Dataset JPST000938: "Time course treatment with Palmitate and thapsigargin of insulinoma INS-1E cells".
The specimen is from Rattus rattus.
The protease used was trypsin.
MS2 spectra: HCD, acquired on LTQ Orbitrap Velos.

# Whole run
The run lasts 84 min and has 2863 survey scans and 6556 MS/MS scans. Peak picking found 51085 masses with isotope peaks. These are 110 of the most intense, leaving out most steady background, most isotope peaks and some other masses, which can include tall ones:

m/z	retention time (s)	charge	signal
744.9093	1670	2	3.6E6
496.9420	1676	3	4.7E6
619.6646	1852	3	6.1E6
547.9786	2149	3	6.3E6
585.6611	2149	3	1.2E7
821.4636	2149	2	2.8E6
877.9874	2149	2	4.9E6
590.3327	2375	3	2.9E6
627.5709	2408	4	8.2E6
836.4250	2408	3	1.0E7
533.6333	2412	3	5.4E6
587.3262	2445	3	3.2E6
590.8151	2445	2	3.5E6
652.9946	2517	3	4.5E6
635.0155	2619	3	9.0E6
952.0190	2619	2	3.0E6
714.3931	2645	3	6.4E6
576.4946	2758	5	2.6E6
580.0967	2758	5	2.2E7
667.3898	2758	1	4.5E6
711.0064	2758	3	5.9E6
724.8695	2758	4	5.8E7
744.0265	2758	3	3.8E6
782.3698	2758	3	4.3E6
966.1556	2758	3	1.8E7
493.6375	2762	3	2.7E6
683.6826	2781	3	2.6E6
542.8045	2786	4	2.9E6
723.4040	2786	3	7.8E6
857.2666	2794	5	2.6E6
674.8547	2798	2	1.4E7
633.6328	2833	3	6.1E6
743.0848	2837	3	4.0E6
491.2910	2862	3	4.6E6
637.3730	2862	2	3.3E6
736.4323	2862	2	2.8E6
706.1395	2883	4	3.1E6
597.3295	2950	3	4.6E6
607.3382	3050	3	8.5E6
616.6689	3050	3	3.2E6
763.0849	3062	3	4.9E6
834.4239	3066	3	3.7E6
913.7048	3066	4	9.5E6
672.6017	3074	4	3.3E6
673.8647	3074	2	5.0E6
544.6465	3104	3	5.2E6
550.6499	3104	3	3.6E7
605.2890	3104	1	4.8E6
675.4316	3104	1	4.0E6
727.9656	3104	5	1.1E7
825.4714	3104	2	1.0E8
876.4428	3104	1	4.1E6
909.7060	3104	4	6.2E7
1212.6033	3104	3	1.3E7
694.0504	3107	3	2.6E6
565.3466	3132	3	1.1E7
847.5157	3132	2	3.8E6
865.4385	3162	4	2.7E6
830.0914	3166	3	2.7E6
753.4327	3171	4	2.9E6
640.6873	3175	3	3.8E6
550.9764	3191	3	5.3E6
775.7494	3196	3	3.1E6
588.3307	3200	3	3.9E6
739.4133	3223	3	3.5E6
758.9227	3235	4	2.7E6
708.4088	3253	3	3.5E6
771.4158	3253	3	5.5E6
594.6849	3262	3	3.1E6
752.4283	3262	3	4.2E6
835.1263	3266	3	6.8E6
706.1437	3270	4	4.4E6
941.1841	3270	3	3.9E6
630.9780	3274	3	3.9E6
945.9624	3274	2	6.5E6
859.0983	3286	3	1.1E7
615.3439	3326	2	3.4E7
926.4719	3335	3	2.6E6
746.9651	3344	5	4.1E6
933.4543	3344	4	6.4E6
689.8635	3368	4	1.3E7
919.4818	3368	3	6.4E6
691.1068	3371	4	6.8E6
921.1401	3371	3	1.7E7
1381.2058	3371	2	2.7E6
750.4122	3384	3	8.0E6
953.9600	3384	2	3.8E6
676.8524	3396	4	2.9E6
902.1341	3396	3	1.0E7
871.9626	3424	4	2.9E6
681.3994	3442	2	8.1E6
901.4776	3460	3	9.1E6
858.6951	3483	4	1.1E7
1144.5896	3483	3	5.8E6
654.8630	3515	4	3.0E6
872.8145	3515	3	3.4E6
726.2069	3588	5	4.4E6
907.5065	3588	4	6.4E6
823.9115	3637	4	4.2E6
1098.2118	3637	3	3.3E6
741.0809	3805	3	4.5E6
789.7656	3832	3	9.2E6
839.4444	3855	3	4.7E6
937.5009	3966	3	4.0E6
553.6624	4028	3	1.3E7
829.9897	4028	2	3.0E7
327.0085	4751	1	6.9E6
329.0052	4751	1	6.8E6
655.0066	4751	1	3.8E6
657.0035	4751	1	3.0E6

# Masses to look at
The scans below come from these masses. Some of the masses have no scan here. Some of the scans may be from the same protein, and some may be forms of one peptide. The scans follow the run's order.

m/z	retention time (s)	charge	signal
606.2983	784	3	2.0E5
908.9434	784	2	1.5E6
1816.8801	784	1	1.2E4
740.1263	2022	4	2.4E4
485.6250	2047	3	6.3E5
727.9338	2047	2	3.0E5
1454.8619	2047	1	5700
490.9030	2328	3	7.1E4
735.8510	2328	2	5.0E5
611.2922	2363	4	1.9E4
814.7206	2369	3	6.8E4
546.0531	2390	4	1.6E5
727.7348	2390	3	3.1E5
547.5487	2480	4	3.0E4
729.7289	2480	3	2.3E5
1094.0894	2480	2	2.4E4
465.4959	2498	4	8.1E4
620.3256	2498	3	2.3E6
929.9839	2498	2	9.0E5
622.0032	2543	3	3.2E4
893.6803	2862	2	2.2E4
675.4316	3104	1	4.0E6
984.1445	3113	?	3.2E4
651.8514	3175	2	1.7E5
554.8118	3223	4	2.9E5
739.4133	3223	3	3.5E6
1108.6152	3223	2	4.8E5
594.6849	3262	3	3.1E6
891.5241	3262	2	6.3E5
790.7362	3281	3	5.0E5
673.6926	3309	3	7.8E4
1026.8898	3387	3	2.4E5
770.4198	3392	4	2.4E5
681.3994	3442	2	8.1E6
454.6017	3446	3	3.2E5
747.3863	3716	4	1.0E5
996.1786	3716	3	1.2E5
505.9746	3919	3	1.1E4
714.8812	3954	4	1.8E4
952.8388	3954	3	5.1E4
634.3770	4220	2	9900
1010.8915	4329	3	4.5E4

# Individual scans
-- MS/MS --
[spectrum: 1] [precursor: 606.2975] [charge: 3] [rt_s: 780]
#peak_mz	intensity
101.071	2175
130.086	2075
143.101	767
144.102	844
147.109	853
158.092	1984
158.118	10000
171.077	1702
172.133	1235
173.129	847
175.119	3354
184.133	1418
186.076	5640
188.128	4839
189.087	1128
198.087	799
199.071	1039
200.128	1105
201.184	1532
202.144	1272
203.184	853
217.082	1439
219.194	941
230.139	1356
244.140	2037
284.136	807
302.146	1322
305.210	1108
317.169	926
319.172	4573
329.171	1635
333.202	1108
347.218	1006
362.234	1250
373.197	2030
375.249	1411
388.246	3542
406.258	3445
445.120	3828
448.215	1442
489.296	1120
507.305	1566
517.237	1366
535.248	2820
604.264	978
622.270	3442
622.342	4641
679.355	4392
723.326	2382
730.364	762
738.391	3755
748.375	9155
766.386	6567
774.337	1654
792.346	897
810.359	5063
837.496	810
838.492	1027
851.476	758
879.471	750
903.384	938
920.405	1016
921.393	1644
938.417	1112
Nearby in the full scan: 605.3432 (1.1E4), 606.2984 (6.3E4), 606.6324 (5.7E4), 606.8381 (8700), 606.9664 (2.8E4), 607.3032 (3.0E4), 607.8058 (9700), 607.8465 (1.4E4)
Top candidate: (+304.21)-TTDGSLQSTSSEGSR (confident)
Protein: Fragile X messenger ribonucleoprotein 1 (Fmr1, Q80WE1, Rattus norvegicus)
What each peak is: imm(Q) at 101.071; y1-NH3 at 158.092; int ST-H2O at 171.077; y1 at 175.119; int ST at 189.087; int TD-H2O at 199.071; int TD at 217.082; y2-H2O at 244.140; y3-NH3 at 302.146; cleaved tag at 305.210; y3 at 319.172; b1 at 406.258; y4 at 448.215; b2-H2O at 489.296; b2 at 507.305; y5-H2O at 517.237; y5 at 535.248; y6-H2O at 604.264; y6 at 622.270; b3 at 622.342; b4 at 679.355; y7 at 723.326; a5 at 738.391; b5-H2O at 748.375; b5 at 766.386; y8-H2O at 792.346; y8 at 810.359; a6 at 851.476; b6 at 879.471; y9-H2O at 920.405; y9-NH3 at 921.393; y9 at 938.417

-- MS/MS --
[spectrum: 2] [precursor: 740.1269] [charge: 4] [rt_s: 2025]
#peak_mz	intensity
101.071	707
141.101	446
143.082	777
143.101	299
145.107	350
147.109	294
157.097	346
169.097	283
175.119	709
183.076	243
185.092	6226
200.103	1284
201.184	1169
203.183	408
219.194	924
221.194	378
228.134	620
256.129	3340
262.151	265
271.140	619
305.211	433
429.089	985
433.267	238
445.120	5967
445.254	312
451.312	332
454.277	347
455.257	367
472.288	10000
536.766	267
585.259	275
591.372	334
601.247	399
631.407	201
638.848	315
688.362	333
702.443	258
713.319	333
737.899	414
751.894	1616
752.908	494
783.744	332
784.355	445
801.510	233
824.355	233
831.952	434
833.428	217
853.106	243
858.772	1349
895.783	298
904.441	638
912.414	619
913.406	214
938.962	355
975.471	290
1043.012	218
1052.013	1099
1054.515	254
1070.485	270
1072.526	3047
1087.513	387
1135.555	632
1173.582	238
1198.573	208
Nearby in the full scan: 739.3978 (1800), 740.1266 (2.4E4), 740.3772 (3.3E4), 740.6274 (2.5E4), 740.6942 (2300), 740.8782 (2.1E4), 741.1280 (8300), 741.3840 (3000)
Top candidate: (+42.01)-AAAQPESRDGAAQSAK(+304.21)PASETDPLSR (fairly confident)
Protein: E3 ubiquitin-protein ligase RNF114 (Rnf114, Q6J2U6, Rattus norvegicus)
What each peak is: imm(Q) at 101.071; int PA-CO at 141.101; int AA at 143.082; a2 at 157.097; int PA at 169.097; y1 at 175.119; b2 at 185.092; int AQ at 200.103; a3 at 228.134; b3 at 256.129; y2 at 262.151; int AAQ at 271.140; cleaved tag at 305.211; y4-H2O at 454.277; y4-NH3 at 455.257; y4 at 472.288; y10++ at 536.766; int PESRD at 585.259; int SAK(+304.21) at 591.372; int PASETD at 601.247; y6 at 688.362; y13++ at 831.952; y22+++ at 858.772; y8 at 904.441; y9 at 975.471; y10-H2O at 1054.515; y10 at 1072.526

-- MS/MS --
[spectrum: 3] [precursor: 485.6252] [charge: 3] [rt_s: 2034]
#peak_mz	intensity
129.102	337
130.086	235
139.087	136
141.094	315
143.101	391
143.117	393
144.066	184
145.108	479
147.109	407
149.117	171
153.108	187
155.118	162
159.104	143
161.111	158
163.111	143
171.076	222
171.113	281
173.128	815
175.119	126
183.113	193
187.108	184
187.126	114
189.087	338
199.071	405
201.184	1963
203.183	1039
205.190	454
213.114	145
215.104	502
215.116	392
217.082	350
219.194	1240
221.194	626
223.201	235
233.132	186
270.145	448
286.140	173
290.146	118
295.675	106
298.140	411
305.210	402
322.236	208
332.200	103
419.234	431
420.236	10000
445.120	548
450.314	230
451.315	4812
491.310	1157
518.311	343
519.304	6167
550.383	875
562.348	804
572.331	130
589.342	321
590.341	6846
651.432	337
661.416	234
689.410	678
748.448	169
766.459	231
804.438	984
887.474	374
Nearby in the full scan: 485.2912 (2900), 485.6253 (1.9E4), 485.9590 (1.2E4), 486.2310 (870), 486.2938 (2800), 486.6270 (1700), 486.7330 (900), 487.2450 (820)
Top candidate: (+304.21)-DVAVDTVK(+304.21) (confident)
Protein: Synaptojanin-1 (Synj1, Q62910, Rattus norvegicus)
What each peak is: int VA-CO at 143.117; int VA at 171.113; int VD-CO at 187.108; int DT-CO at 189.087; int DT-H2O at 199.071; int VD at 215.104; int DT at 217.082; int AVD at 286.140; cleaved tag at 305.210; b1 at 420.236; y1 at 451.315; a2 at 491.310; y7++ at 518.311; b2 at 519.304; y2 at 550.383; a3 at 562.348; b3-H2O at 572.331; b3 at 590.341; y3 at 651.432; a4 at 661.416; b4 at 689.410; y4-H2O at 748.448; y4 at 766.459; b5 at 804.438; b6-H2O at 887.474

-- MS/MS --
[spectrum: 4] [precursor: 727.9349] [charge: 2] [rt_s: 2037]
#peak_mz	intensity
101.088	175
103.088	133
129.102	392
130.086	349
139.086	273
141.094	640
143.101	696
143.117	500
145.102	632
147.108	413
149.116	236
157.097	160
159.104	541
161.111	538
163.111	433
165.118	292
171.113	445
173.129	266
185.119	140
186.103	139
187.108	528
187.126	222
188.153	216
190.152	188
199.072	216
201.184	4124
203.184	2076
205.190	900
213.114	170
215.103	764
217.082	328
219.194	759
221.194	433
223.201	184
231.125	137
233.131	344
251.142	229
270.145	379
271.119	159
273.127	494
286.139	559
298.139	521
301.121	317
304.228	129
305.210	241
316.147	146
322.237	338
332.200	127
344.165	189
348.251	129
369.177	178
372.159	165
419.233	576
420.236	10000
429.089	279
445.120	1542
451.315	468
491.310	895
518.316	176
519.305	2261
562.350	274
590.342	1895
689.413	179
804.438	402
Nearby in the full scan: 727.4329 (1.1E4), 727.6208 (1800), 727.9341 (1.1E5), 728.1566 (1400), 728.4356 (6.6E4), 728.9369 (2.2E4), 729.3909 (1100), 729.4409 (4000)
The same neutral mass as scan 3, at another charge and at about the same time. Shared peaks include that scan's b1, b2, b3, b4, b5, y1 and y7++.
Top candidate: (+304.21)-DVAVDTVK(+304.21) (confident)
Protein: Synaptojanin-1 (Synj1, Q62910, Rattus norvegicus)
What each peak is: int AVD at 286.139; int VDT-H2O at 298.139; cleaved tag at 305.210; int VDT at 316.147; b1 at 420.236; y1 at 451.315; a2 at 491.310; y7++ at 518.316; b2 at 519.305; a3 at 562.350; b3 at 590.342; b4 at 689.413; b5 at 804.438

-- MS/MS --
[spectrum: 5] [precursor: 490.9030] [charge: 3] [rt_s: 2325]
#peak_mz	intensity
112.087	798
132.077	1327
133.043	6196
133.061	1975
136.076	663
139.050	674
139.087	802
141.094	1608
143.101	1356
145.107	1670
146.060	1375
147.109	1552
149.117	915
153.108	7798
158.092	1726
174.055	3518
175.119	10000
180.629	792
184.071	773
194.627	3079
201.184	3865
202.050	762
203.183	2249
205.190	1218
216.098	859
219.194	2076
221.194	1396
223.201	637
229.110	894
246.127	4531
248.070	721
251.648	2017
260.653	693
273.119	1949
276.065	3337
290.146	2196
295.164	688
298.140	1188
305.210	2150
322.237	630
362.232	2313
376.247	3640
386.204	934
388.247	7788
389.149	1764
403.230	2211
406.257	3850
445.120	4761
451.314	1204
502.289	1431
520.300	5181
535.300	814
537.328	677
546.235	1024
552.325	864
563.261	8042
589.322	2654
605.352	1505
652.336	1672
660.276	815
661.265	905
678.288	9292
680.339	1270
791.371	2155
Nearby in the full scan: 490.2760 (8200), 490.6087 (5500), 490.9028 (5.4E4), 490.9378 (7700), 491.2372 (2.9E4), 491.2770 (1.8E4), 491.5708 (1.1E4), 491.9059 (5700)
Top candidate: (+304.21)-TNC(+57.02)LDC(+57.02)LDR (confident)
Protein: Synaptojanin-1 (Synj1, Q62910, Rattus norvegicus)
What each peak is: imm(R-NH3) at 112.087; imm(C(cam)) at 133.043; y1-NH3 at 158.092; y1 at 175.119; y2-NH3 at 273.119; y2 at 290.146; cleaved tag at 305.210; y3-NH3 at 386.204; int C(+57.02)LD at 389.149; y3 at 403.230; b1 at 406.257; b2-H2O at 502.289; b2 at 520.300; y4-NH3 at 546.235; y4 at 563.261; a3 at 652.336; y5-H2O at 660.276; y5-NH3 at 661.265; y5 at 678.288; b3 at 680.339; y6 at 791.371

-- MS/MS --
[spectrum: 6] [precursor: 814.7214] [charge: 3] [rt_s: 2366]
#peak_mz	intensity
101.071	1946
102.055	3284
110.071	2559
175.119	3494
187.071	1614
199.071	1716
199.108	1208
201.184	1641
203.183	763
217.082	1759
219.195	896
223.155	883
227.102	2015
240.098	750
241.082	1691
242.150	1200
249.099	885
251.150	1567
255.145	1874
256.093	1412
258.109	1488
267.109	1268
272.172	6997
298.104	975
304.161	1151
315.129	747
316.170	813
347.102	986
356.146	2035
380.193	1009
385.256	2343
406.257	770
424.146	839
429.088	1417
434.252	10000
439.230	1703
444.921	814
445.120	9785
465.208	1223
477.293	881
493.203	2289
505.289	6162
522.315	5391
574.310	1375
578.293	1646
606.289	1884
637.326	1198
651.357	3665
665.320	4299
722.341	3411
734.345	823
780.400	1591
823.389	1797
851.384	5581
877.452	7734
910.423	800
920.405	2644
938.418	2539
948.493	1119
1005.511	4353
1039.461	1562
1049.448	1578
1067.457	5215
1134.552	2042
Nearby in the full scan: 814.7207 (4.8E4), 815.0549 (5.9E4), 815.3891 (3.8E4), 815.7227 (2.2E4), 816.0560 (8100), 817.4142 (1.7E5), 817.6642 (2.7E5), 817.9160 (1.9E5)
Top candidate: (+304.21)-EAC(+57.02)GESELQEGAPEEHLPR (confident)
Protein: DOP1 leucine zipper like protein B (Dop1b, A0ABK0LFK5, Rattus norvegicus)
What each peak is: imm(Q) at 101.071; imm(E) at 102.055; imm(H) at 110.071; y1 at 175.119; int GE at 187.071; int ES-H2O at 199.071; int PE-CO at 199.108; int ES at 217.082; int HL-CO at 223.155; int PE at 227.102; int QE-H2O at 240.098; int LQ at 242.150; int EH-H2O at 249.099; int HL at 251.150; y2-NH3 at 255.145; int QE at 258.109; int EH at 267.109; y2 at 272.172; int QEG at 315.129; int C(+57.02)GE at 347.102; int PEE at 356.146; int EHL at 380.193; y3 at 385.256; a1 at 406.257; b1 at 434.252; y7++ at 439.230; a2 at 477.293; int PEEH at 493.203; b2 at 505.289; y4 at 522.315; int PEEHL at 606.289; a3 at 637.326; y5 at 651.357; b3 at 665.320; b4 at 722.341; y6 at 780.400; a5 at 823.389; b5 at 851.384; y7 at 877.452; a6 at 910.423; b6-H2O at 920.405; b6 at 938.418; y8 at 948.493; y9 at 1005.511; a7 at 1039.461; b7-H2O at 1049.448; b7 at 1067.457; y10 at 1134.552

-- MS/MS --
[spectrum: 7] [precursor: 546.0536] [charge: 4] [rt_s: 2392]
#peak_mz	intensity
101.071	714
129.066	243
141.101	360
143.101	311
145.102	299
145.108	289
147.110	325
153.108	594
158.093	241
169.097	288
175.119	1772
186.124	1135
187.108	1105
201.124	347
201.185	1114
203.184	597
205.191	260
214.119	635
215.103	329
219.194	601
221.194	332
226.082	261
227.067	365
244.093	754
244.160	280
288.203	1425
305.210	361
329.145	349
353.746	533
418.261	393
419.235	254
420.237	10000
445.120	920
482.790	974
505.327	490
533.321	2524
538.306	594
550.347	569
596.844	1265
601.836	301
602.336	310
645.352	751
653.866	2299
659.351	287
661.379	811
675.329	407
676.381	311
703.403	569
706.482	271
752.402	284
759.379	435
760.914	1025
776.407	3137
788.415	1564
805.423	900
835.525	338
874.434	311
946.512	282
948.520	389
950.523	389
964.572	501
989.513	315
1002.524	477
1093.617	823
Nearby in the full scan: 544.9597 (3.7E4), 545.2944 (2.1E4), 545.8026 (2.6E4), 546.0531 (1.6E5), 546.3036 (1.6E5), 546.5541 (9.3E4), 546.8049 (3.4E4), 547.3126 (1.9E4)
Top candidate: (+304.21)-DIQDVNVEEEK(+304.21)VR (confident)
Protein: Cytochrome b-245 chaperone 1 (Cybc1, Q6AYA6, Rattus norvegicus)
What each peak is: imm(Q) at 101.071; y1-NH3 at 158.093; y1 at 175.119; int VN-CO at 186.124; int DV-CO at 187.108; int VN at 214.119; int DV at 215.103; int QD at 244.093; cleaved tag at 305.210; int DVN at 329.145; y3++ at 353.746; y4++ at 418.261; b1 at 420.237; y5++ at 482.790; a2 at 505.327; b2 at 533.321; y6-H2O++ at 538.306; y7++ at 596.844; y8-NH3++ at 645.352; y8++ at 653.866; b3 at 661.379; y9++ at 703.403; y3 at 706.482; y10-NH3++ at 752.402; b4-NH3 at 759.379; y10++ at 760.914; b4 at 776.407; y4 at 835.525; y5 at 964.572; b6 at 989.513; y6 at 1093.617

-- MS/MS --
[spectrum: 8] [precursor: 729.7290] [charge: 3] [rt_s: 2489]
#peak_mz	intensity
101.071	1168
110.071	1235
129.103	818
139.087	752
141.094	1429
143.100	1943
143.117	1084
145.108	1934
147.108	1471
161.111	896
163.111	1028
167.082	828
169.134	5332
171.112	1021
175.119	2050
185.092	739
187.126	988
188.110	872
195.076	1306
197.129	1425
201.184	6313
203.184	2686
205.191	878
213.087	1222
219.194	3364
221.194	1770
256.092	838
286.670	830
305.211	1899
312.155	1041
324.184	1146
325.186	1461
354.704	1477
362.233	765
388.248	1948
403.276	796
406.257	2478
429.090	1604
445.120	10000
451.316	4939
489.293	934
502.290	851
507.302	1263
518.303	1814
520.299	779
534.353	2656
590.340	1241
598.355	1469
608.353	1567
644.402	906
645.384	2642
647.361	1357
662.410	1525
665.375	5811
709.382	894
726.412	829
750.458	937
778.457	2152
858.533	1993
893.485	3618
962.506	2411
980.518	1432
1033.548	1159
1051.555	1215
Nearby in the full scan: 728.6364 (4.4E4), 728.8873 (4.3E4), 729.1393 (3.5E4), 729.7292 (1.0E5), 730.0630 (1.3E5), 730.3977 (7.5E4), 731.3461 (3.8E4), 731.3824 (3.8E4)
Top candidate: (+304.21)-TTTGLDSAVDPVQM(+15.99)K(+304.21) (confident)
Protein: ATP-dependent zinc metalloprotease YME1L1 (Yme1l1, Q925S8, Rattus norvegicus)
What each peak is: imm(Q) at 101.071; cleaved tag at 305.211; int VDP at 312.155; int PVQ at 325.186; b1 at 406.257; y1 at 451.316; b2-H2O at 489.293; b2 at 507.302; y2-CH4SO at 534.353; b3-H2O at 590.340; y2 at 598.355; b3 at 608.353; b4-H2O at 647.361; y3-CH4SO at 662.410; b4 at 665.375; y3-NH3 at 709.382; y3 at 726.412; a5 at 750.458; b5 at 778.457; y5-CH4SO at 858.533; b6 at 893.485; b7-H2O at 962.506; b7 at 980.518; b8-H2O at 1033.548; b8 at 1051.555

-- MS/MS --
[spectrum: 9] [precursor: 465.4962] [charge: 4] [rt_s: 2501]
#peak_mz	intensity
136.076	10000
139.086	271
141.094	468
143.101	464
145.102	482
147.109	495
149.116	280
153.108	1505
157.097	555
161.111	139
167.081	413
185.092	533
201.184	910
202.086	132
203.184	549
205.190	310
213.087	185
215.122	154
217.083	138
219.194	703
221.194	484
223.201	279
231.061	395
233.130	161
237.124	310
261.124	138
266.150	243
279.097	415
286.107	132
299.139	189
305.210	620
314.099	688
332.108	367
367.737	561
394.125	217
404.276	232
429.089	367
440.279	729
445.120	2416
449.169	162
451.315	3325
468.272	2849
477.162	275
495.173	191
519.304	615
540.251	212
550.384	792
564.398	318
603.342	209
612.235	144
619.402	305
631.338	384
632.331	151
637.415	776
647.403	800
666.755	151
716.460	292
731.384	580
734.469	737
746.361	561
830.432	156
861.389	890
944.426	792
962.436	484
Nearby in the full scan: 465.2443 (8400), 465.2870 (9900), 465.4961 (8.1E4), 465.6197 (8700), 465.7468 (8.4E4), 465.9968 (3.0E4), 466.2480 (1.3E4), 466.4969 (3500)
Top candidate: (+304.21)-YYDDTYPSVK(+304.21) (confident)
Protein: Coatomer subunit zeta (Copz1, A0A8I6GK73, Rattus norvegicus)
What each peak is: imm(Y) at 136.076; int PS-CO at 157.097; int PS-H2O at 167.081; int PS at 185.092; int DT at 217.083; int DD at 231.061; int YP-CO at 233.130; int YP at 261.124; int YD at 279.097; cleaved tag at 305.210; int DDT-H2O at 314.099; int DDT at 332.108; y4++ at 367.737; int YDD at 394.125; a1 at 440.279; y1 at 451.315; b1 at 468.272; int YDDT at 495.173; y2 at 550.384; a2 at 603.342; y3-H2O at 619.402; b2 at 631.338; b2 M+1 at 632.331; y3 at 637.415; y4-H2O at 716.460; y4 at 734.469; b3 at 746.361; b4 at 861.389; b5-H2O at 944.426; b5 at 962.436

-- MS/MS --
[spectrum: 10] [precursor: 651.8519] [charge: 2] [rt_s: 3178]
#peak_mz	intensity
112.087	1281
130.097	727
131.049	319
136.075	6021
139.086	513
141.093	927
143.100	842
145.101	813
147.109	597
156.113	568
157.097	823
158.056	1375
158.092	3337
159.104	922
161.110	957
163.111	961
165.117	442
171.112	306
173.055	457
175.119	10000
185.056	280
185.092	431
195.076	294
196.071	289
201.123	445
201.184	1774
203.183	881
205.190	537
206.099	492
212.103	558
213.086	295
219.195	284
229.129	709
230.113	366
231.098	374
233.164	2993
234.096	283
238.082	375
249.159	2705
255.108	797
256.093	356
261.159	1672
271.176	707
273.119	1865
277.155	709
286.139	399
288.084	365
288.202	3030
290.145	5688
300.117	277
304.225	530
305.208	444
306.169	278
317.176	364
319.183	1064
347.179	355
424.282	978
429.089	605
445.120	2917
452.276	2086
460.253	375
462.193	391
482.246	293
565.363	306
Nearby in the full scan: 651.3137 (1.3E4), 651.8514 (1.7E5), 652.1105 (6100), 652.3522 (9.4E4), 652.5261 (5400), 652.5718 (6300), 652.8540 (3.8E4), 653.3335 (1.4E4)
Top candidate: (+304.21)-FLYLGDDR (confident)
Protein: Guanine deaminase (Gda, Q9WTT6, Rattus norvegicus)
What each peak is: imm(R-NH3) at 112.087; imm(Y) at 136.075; y1-NH3 at 158.092; int LG at 171.112; int GD at 173.055; y1 at 175.119; int LY-CO at 249.159; y2-NH3 at 273.119; int LY at 277.155; int LGD at 286.139; int GDD at 288.084; y2 at 290.145; cleaved tag at 305.208; a1 at 424.282; b1 at 452.276; y4 at 462.193; b2 at 565.363

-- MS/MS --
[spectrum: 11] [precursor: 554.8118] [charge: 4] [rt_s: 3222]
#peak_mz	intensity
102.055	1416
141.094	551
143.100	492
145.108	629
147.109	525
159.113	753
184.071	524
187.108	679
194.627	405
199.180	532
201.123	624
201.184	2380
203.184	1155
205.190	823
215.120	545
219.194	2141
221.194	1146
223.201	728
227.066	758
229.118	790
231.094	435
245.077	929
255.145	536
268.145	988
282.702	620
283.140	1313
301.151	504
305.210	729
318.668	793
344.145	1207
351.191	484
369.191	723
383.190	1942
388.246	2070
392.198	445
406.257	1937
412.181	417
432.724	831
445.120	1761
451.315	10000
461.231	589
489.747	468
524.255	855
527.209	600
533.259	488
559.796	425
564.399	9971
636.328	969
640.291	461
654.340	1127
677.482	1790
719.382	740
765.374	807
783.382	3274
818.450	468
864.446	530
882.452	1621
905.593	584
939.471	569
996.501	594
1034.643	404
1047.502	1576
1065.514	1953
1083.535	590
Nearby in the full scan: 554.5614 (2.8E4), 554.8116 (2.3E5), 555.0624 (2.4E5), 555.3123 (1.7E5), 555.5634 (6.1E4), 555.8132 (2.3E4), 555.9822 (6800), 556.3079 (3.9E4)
Top candidate: (+304.21)-TM(+15.99)TEVGGSVEDLILK(+304.21) (confident)
Protein: Cathepsin D (Ctsd, A6HY44, Rattus norvegicus)
What each peak is: imm(E) at 102.055; int SV-CO at 159.113; int SV at 187.108; int EV-CO at 201.123; int ED-H2O at 227.066; int EV at 229.118; int TE at 231.094; int ED at 245.077; y2++ at 282.702; int VGGS at 301.151; cleaved tag at 305.210; int VED at 344.145; b1 at 406.257; y1 at 451.315; y2 at 564.399; b3-H2O at 636.328; b3 at 654.340; y3 at 677.482; b4-CH4SO at 719.382; b4-H2O at 765.374; b4 at 783.382; b5-CH4SO at 818.450; b5-H2O at 864.446; b5 at 882.452; y5 at 905.593; b6 at 939.471; b7 at 996.501; y6 at 1034.643; b8-H2O at 1065.514; b8 at 1083.535

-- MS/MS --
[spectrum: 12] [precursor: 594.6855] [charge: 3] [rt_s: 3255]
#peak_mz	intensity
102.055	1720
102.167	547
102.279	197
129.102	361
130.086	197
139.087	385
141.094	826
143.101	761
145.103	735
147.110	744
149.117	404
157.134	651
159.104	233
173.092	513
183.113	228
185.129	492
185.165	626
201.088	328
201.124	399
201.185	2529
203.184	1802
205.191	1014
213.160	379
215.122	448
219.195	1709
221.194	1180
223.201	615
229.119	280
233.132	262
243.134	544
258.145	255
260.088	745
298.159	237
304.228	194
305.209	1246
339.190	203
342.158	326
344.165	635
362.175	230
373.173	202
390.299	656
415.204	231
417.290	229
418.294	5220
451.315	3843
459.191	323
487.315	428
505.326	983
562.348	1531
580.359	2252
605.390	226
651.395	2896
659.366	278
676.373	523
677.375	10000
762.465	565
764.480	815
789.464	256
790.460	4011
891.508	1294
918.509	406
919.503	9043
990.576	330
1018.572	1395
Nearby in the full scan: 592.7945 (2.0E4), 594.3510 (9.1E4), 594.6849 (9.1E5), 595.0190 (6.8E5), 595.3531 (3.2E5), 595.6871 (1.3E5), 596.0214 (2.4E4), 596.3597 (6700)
Top candidate: (+304.21)-ISGDLEVLAEK(+304.21) (confident)
Protein: Acidic leucine-rich nuclear phosphoprotein 32 family member A (Anp32a, P49911, Rattus norvegicus)
What each peak is: imm(E) at 102.055; int LA-CO at 157.134; int AE-CO at 173.092; int LA at 185.129; int VL-CO at 185.165; int AE at 201.088; int DL-CO at 201.124; int VL at 213.160; int DL at 229.119; int LE at 243.134; int SGD at 260.088; cleaved tag at 305.209; int SGDL at 373.173; a1 at 390.299; b1 at 418.294; y1 at 451.315; b2-H2O at 487.315; b2 at 505.326; b3 at 562.348; y2 at 580.359; y3 at 651.395; b4-H2O at 659.366; b4 at 677.375; a5 at 762.465; y4 at 764.480; b5 at 790.460; a6 at 891.508; b6 at 919.503; a7 at 990.576; b7 at 1018.572

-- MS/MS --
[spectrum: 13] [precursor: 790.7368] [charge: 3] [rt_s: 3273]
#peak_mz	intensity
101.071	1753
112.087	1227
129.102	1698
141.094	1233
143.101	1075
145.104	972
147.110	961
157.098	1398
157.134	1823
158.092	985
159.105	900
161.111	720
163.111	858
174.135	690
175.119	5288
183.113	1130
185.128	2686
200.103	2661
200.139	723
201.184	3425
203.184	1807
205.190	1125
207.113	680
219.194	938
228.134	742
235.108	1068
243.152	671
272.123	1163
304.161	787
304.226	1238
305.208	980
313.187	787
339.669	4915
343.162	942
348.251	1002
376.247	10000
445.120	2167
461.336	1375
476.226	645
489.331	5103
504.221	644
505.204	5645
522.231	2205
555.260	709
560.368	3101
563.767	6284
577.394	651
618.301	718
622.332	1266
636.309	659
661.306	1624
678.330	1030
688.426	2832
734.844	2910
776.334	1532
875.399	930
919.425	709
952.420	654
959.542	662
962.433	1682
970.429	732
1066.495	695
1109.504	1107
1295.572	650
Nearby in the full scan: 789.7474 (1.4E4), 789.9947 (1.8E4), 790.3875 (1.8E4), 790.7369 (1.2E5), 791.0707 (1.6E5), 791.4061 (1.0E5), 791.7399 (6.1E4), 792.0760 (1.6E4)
Top candidate: (+304.21)-ALAQVDGVADFSVDRW(+31.99)ER (fairly confident)
Protein: Oxygen-dependent coproporphyrinogen-III oxidase, mitochondrial (Cpox, Q3B7D0, Rattus norvegicus)
What each peak is: imm(Q) at 101.071; imm(R-NH3) at 112.087; int GV-CO at 129.102; int GV at 157.098; int LA-CO at 157.134; y1-NH3 at 158.092; y1 at 175.119; int LA at 185.128; int AQ at 200.103; int QV-CO at 200.139; int FS-CO at 207.113; int QV at 228.134; int FS at 235.108; int VDG at 272.123; y2 at 304.161; cleaved tag at 305.208; int LAQ at 313.187; y4++ at 339.669; int QVD at 343.162; a1 at 348.251; b1 at 376.247; a2 at 461.336; b2 at 489.331; y3-H2O at 504.221; y3-NH3 at 505.204; y3 at 522.231; y8-NH3++ at 555.260; b3 at 560.368; y8++ at 563.767; y4-NH3 at 661.306; y4 at 678.330; b4 at 688.426; y12++ at 734.844; y5-NH3 at 776.334; y6-NH3 at 875.399; b7 at 959.542; y7-NH3 at 962.433; y8-NH3 at 1109.504; y10-NH3 at 1295.572

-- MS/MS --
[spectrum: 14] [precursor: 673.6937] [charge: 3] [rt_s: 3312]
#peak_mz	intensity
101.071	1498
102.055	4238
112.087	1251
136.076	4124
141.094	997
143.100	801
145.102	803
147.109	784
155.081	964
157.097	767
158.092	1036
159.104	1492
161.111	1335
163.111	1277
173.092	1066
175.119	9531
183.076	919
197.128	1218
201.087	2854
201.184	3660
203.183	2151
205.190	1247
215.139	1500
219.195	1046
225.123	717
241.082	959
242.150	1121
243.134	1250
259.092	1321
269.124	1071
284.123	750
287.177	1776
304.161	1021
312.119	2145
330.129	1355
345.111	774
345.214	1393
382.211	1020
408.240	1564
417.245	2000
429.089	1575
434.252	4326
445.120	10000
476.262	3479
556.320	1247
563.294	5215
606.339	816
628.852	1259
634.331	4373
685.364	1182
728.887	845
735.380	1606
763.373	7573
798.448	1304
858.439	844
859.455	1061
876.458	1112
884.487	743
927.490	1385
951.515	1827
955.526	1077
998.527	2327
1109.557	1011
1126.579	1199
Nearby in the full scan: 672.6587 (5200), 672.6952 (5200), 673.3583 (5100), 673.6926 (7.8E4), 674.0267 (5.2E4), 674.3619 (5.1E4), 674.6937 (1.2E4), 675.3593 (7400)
Top candidate: (+304.21)-EEAEIQAELERLER (confident)
Protein: Tousled-like kinase 1 (Tlk1, A0A096MJL4, Rattus norvegicus)
What each peak is: imm(Q) at 101.071; imm(E) at 102.055; imm(R-NH3) at 112.087; y1-NH3 at 158.092; int EA-CO at 173.092; y1 at 175.119; int EA-H2O at 183.076; int EA at 201.087; int EI-CO at 215.139; int EI-H2O at 225.123; int IQ at 242.150; int EI at 243.134; y4++ at 287.177; y2 at 304.161; int EAE-H2O at 312.119; int EAE at 330.129; y6++ at 408.240; y3 at 417.245; b1 at 434.252; y4-NH3 at 556.320; b2 at 563.294; a3 at 606.339; y10++ at 628.852; b3 at 634.331; y5-NH3 at 685.364; y12++ at 728.887; a4 at 735.380; b4 at 763.373; y6-NH3 at 798.448; b5 at 876.458; y7-NH3 at 927.490; y8-NH3 at 998.527; y9-NH3 at 1126.579

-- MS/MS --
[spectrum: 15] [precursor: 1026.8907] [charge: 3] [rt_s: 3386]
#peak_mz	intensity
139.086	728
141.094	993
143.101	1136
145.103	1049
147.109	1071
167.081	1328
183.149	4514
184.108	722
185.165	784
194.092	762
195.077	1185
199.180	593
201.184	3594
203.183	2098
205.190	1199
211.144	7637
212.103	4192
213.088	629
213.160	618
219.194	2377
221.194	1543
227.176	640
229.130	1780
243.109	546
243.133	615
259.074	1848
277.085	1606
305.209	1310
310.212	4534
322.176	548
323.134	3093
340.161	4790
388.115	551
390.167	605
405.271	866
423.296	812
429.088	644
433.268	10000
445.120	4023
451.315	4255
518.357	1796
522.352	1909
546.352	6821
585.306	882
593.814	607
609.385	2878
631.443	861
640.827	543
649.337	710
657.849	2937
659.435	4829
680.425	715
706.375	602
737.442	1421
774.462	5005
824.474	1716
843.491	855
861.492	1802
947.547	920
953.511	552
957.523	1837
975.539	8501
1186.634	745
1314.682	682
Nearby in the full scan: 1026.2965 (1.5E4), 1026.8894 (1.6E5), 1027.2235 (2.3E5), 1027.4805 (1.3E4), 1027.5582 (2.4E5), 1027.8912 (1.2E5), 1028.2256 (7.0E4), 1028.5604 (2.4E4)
Top candidate: (+304.21)-QLIDSNPNQPLVILEM(+15.99)ESGASAK(+304.21) (confident)
Protein: Alanine--tRNA ligase, cytoplasmic (Aars1, P50475, Rattus norvegicus)
What each peak is: int PL-CO at 183.149; int NP-CO at 184.108; int LV-CO at 185.165; int LI-CO at 199.180; int PL at 211.144; int NP at 212.103; int LV at 213.160; int LI at 227.176; int NQ at 243.109; int LE at 243.133; int EM(+15.99)-H2O at 259.074; int EM(+15.99) at 277.085; cleaved tag at 305.209; int PLV at 310.212; int PNQ at 340.161; int LEM(+15.99) at 390.167; a1 at 405.271; int PLVI at 423.296; b1 at 433.268; y1 at 451.315; a2 at 518.357; y2 at 522.352; b2 at 546.352; y3 at 609.385; a3 at 631.443; b3 at 659.435; y4 at 680.425; y5 at 737.442; b4 at 774.462; y6 at 824.474; b5-H2O at 843.491; b5 at 861.492; a6 at 947.547; y7 at 953.511; b6-H2O at 957.523; b6 at 975.539; b8 at 1186.634; b9 at 1314.682

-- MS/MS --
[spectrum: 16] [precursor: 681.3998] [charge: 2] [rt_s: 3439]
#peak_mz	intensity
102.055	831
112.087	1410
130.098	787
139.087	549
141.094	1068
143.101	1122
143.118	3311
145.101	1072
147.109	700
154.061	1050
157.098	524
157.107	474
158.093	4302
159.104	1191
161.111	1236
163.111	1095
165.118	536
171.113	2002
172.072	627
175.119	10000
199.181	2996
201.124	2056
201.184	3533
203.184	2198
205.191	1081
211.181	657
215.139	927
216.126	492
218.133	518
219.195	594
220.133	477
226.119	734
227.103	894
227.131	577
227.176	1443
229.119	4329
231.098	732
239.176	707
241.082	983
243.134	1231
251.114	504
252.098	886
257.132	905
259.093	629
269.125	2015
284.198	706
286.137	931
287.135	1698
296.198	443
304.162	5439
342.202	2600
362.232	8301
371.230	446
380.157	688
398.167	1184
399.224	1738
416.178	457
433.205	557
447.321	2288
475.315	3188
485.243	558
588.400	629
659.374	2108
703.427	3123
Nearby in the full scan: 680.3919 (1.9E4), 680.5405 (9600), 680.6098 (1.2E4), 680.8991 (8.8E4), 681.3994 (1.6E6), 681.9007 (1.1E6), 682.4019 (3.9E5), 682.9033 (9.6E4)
Top candidate: (+304.21)-GIIDLIEER (confident)
Protein: Elongation factor G, mitochondrial (Gfm1, Q07803, Rattus norvegicus)
What each peak is: imm(E) at 102.055; imm(R-NH3) at 112.087; y1-H2O at 157.107; y1-NH3 at 158.093; y1 at 175.119; int II-CO at 199.181; int ID-CO at 201.124; int IE-CO at 215.139; int II at 227.176; int ID at 229.119; int EE-CO at 231.098; int EE-H2O at 241.082; int IE at 243.134; int EE at 259.093; y2-NH3 at 287.135; y2 at 304.162; int IID at 342.202; b1 at 362.232; y3-NH3 at 416.178; y3 at 433.205; a2 at 447.321; b2 at 475.315; b3 at 588.400; y5 at 659.374; b4 at 703.427

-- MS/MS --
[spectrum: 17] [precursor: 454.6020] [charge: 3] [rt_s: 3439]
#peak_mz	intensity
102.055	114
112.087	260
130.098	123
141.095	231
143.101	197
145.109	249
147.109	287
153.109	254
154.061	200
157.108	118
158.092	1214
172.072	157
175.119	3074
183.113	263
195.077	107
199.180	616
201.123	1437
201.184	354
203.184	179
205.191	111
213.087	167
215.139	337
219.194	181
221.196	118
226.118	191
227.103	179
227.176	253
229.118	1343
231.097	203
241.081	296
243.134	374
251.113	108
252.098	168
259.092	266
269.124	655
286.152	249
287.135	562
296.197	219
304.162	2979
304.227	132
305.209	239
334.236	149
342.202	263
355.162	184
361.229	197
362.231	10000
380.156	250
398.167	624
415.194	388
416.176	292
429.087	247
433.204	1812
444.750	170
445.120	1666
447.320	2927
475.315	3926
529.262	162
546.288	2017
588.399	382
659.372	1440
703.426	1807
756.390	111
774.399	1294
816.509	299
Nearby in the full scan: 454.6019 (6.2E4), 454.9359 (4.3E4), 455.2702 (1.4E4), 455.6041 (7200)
The same neutral mass as scan 16, in a different charge state and at about the same time. The peaks in common include that scan's b1, b2, b3, b4, y1, y2, y3 and y5.
Top candidate: (+304.21)-GIIDLIEER (confident)
Protein: Elongation factor G, mitochondrial (Gfm1, Q07803, Rattus norvegicus)
What each peak is: imm(E) at 102.055; imm(R-NH3) at 112.087; y1-H2O at 157.108; y1-NH3 at 158.092; y1 at 175.119; int II-CO at 199.180; int ID-CO at 201.123; int IE-CO at 215.139; int II at 227.176; int ID at 229.118; int EE-CO at 231.097; int EE-H2O at 241.081; int IE at 243.134; int EE at 259.092; y2-H2O at 286.152; y2-NH3 at 287.135; y2 at 304.162; cleaved tag at 305.209; a1 at 334.236; int IID at 342.202; b1 at 362.231; y3-H2O at 415.194; y3-NH3 at 416.176; y3 at 433.204; a2 at 447.320; b2 at 475.315; y4-NH3 at 529.262; y4 at 546.288; b3 at 588.399; y5 at 659.372; b4 at 703.426; y6-H2O at 756.390; y6 at 774.399; b5 at 816.509

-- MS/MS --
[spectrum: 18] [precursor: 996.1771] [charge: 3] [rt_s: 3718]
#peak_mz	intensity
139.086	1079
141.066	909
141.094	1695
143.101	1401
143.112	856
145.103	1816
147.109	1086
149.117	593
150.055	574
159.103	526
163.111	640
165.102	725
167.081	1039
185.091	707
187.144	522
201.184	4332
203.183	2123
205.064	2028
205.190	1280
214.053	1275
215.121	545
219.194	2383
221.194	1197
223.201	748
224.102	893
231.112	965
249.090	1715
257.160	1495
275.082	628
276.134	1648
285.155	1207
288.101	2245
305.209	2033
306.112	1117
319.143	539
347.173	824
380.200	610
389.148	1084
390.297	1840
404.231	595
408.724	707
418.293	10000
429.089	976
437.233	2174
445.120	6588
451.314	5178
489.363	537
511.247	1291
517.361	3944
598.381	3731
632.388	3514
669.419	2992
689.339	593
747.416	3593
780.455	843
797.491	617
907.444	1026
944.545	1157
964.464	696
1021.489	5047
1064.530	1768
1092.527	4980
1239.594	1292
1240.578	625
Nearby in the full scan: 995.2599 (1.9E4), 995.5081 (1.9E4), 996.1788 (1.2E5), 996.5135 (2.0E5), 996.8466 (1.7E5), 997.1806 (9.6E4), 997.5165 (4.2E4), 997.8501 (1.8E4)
Top candidate: (+304.21)-IVDDC(+57.02)GGAFTM(+15.99)GTIGGGIFQAFK(+304.21) (confident)
Protein: Mitochondrial import inner membrane translocase subunit Tim17-A (Timm17a, O35092, Rattus norvegicus)
What each peak is: int M(+15.99)G at 205.064; int TM(+15.99) at 249.090; int C(+57.02)GG at 275.082; int FQ at 276.134; int IGGG at 285.155; int TM(+15.99)G-H2O at 288.101; cleaved tag at 305.209; int TM(+15.99)G at 306.112; int FQA at 347.173; a1 at 390.297; b1 at 418.293; y1 at 451.314; a2 at 489.363; b2 at 517.361; y2 at 598.381; b3 at 632.388; y3 at 669.419; b4 at 747.416; y4-NH3 at 780.455; b5 at 907.444; y5 at 944.545; b6 at 964.464; b7 at 1021.489; a8 at 1064.530; b8 at 1092.527; b9 at 1239.594; b9 M+1 at 1240.578

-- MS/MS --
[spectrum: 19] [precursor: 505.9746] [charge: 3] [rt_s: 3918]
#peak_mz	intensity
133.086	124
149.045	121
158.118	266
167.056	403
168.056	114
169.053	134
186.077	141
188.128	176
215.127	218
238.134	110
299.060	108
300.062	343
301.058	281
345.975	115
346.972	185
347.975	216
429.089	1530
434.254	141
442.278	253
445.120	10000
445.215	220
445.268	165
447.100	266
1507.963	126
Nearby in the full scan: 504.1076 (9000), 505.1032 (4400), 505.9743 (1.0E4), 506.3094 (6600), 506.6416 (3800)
Top candidate: no reliable match

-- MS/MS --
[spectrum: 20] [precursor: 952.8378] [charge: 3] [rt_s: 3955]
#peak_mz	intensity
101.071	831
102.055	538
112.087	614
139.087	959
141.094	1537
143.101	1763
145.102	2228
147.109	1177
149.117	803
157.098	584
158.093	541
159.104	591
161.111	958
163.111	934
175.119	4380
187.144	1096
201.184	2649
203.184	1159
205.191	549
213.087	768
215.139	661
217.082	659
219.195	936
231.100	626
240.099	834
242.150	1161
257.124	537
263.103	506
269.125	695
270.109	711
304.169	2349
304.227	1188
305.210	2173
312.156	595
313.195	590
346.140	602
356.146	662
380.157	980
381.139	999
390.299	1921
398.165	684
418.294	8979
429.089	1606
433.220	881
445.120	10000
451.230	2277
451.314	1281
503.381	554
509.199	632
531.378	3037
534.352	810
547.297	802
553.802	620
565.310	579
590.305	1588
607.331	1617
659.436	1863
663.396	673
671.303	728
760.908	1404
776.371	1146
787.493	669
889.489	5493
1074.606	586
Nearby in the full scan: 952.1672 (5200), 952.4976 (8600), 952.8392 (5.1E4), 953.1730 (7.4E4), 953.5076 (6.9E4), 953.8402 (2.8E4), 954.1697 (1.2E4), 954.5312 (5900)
Top candidate: (+304.21)-ILQQGTEFDTLAETVLADRFER (confident)
Protein: Neurofibromin (Nf1, P97526, Rattus norvegicus)
What each peak is: imm(Q) at 101.071; imm(E) at 102.055; imm(R-NH3) at 112.087; y1-NH3 at 158.093; y1 at 175.119; cleaved tag at 305.210; a1 at 390.299; b1 at 418.294; y3-H2O at 433.220; y3 at 451.230; a2 at 503.381; b2 at 531.378; y9++ at 553.802; y4-NH3 at 590.305; y4 at 607.331; b3 at 659.436; y13++ at 760.908; y6-NH3 at 776.371; b4 at 787.493; b7 at 1074.606

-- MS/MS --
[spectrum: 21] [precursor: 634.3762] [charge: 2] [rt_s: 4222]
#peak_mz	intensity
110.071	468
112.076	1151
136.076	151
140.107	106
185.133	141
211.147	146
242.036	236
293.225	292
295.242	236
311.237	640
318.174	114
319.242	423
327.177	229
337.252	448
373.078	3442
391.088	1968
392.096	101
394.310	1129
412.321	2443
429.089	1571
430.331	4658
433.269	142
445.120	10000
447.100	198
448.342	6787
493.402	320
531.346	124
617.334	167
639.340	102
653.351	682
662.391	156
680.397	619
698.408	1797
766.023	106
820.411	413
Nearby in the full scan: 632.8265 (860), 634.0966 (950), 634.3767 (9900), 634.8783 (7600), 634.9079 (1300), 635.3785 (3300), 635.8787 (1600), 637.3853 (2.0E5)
Top candidate: (+304.21)-AAPASDK(+304.21) (tentative)
Protein: Vitamin K-dependent gamma-carboxylase (Ggcx, O88496, Rattus norvegicus), if the peptide is right
What each peak is: y3 at 653.351

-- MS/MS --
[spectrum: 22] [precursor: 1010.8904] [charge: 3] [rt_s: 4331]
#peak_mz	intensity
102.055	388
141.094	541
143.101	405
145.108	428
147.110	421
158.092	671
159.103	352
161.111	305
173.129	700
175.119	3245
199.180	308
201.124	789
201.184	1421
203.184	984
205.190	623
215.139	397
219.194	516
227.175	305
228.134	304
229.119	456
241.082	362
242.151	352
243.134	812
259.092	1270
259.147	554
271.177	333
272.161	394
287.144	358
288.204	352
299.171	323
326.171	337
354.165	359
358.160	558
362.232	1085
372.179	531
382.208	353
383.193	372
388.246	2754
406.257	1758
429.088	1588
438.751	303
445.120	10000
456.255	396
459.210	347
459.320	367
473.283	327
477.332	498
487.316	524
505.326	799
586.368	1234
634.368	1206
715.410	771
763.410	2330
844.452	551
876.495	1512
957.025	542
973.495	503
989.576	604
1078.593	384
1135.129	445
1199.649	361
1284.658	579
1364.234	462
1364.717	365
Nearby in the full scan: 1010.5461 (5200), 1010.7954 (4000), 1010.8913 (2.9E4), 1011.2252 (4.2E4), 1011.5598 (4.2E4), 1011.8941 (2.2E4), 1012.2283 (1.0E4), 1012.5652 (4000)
Top candidate: (+304.21)-TVEELLETGLIQVATREEELNAIR (confident)
Protein: Kinectin 1 (Ktn1, A0A8I6A4W2, Rattus norvegicus)
What each peak is: imm(E) at 102.055; y1-NH3 at 158.092; y1 at 175.119; y2-NH3 at 271.177; int TGL at 272.161; y2 at 288.204; int QVA at 299.171; int EEL-H2O at 354.165; int VEE at 358.160; int EEL at 372.179; b1 at 406.257; y4-NH3 at 456.255; y4 at 473.283; a2 at 477.332; b2-H2O at 487.316; b2 at 505.326; y5 at 586.368; b3 at 634.368; y6 at 715.410; b4 at 763.410; y7 at 844.452; b5 at 876.495; y17++ at 957.025; y8 at 973.495; b6 at 989.576; y11-NH3 at 1284.658

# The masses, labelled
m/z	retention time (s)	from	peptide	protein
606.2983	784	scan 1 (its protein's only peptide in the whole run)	(+304.21)-TTDGSLQSTSSEGSR	Fmr1 (rests on one peptide)
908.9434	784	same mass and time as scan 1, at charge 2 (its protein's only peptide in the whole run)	(+304.21)-TTDGSLQSTSSEGSR	Fmr1 (rests on one peptide)
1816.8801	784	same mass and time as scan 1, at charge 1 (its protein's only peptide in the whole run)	(+304.21)-TTDGSLQSTSSEGSR	Fmr1 (rests on one peptide)
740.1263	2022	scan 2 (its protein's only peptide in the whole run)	(+42.01)-AAAQPESRDGAAQSAK(+304.21)PASETDPLSR	Rnf114 (rests on one peptide)
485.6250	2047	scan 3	(+304.21)-DVAVDTVK(+304.21)	Synj1
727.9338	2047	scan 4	(+304.21)-DVAVDTVK(+304.21)	Synj1
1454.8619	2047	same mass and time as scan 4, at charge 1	(+304.21)-DVAVDTVK(+304.21)	Synj1
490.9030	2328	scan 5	(+304.21)-TNC(+57.02)LDC(+57.02)LDR	Synj1
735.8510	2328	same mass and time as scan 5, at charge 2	(+304.21)-TNC(+57.02)LDC(+57.02)LDR	Synj1
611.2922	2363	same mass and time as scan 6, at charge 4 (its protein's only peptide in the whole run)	(+304.21)-EAC(+57.02)GESELQEGAPEEHLPR	Dop1b (rests on one peptide)
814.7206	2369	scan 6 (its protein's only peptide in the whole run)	(+304.21)-EAC(+57.02)GESELQEGAPEEHLPR	Dop1b (rests on one peptide)
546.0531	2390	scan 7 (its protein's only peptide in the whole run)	(+304.21)-DIQDVNVEEEK(+304.21)VR	Cybc1 (rests on one peptide)
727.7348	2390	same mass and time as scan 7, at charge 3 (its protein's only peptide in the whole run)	(+304.21)-DIQDVNVEEEK(+304.21)VR	Cybc1 (rests on one peptide)
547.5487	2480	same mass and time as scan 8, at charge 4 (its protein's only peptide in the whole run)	(+304.21)-TTTGLDSAVDPVQM(+15.99)K(+304.21)	Yme1l1 (rests on one peptide)
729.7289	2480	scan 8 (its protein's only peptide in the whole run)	(+304.21)-TTTGLDSAVDPVQM(+15.99)K(+304.21)	Yme1l1 (rests on one peptide)
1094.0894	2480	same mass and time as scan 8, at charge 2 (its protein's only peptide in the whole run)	(+304.21)-TTTGLDSAVDPVQM(+15.99)K(+304.21)	Yme1l1 (rests on one peptide)
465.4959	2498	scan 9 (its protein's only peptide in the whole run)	(+304.21)-YYDDTYPSVK(+304.21)	Copz1 (rests on one peptide)
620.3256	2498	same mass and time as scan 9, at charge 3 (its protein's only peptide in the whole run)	(+304.21)-YYDDTYPSVK(+304.21)	Copz1 (rests on one peptide)
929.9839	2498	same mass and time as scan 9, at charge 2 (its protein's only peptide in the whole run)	(+304.21)-YYDDTYPSVK(+304.21)	Copz1 (rests on one peptide)
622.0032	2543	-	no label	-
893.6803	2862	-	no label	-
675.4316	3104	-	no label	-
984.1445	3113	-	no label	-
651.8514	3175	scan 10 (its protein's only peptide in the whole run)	(+304.21)-FLYLGDDR	Gda (rests on one peptide)
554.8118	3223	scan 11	(+304.21)-TM(+15.99)TEVGGSVEDLILK(+304.21)	Ctsd
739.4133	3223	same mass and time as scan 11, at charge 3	(+304.21)-TM(+15.99)TEVGGSVEDLILK(+304.21)	Ctsd
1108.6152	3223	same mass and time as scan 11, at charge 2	(+304.21)-TM(+15.99)TEVGGSVEDLILK(+304.21)	Ctsd
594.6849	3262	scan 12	(+304.21)-ISGDLEVLAEK(+304.21)	Anp32a
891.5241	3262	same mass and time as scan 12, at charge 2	(+304.21)-ISGDLEVLAEK(+304.21)	Anp32a
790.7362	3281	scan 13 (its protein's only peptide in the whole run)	(+304.21)-ALAQVDGVADFSVDRW(+31.99)ER	Cpox (rests on one peptide)
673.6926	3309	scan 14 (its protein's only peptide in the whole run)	(+304.21)-EEAEIQAELERLER	Tlk1 (rests on one peptide)
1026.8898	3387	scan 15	(+304.21)-QLIDSNPNQPLVILEM(+15.99)ESGASAK(+304.21)	Aars1
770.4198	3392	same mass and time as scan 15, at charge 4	(+304.21)-QLIDSNPNQPLVILEM(+15.99)ESGASAK(+304.21)	Aars1
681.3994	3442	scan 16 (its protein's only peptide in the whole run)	(+304.21)-GIIDLIEER	Gfm1 (rests on one peptide)
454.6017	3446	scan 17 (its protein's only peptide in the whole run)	(+304.21)-GIIDLIEER	Gfm1 (rests on one peptide)
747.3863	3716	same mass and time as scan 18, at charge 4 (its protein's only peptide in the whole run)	(+304.21)-IVDDC(+57.02)GGAFTM(+15.99)GTIGGGIFQAFK(+304.21)	Timm17a (rests on one peptide)
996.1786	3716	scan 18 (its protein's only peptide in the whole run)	(+304.21)-IVDDC(+57.02)GGAFTM(+15.99)GTIGGGIFQAFK(+304.21)	Timm17a (rests on one peptide)
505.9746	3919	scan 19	no label	-
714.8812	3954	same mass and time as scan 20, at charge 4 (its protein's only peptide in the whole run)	(+304.21)-ILQQGTEFDTLAETVLADRFER	Nf1 (rests on one peptide)
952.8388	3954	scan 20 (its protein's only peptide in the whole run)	(+304.21)-ILQQGTEFDTLAETVLADRFER	Nf1 (rests on one peptide)
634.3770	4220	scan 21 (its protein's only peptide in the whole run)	(+304.21)-AAPASDK(+304.21) (uncertain)	Ggcx, if the peptide is right (rests on one peptide)
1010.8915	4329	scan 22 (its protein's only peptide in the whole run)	(+304.21)-TVEELLETGLIQVATREEELNAIR	Ktn1 (rests on one peptide)

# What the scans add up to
- Scans 3, 4 and 5: 2 peptides of Synaptojanin-1 (Synj1, Q62910, Rattus norvegicus). These scans cover residues 381-389 and 652-659 of its 1574 residues.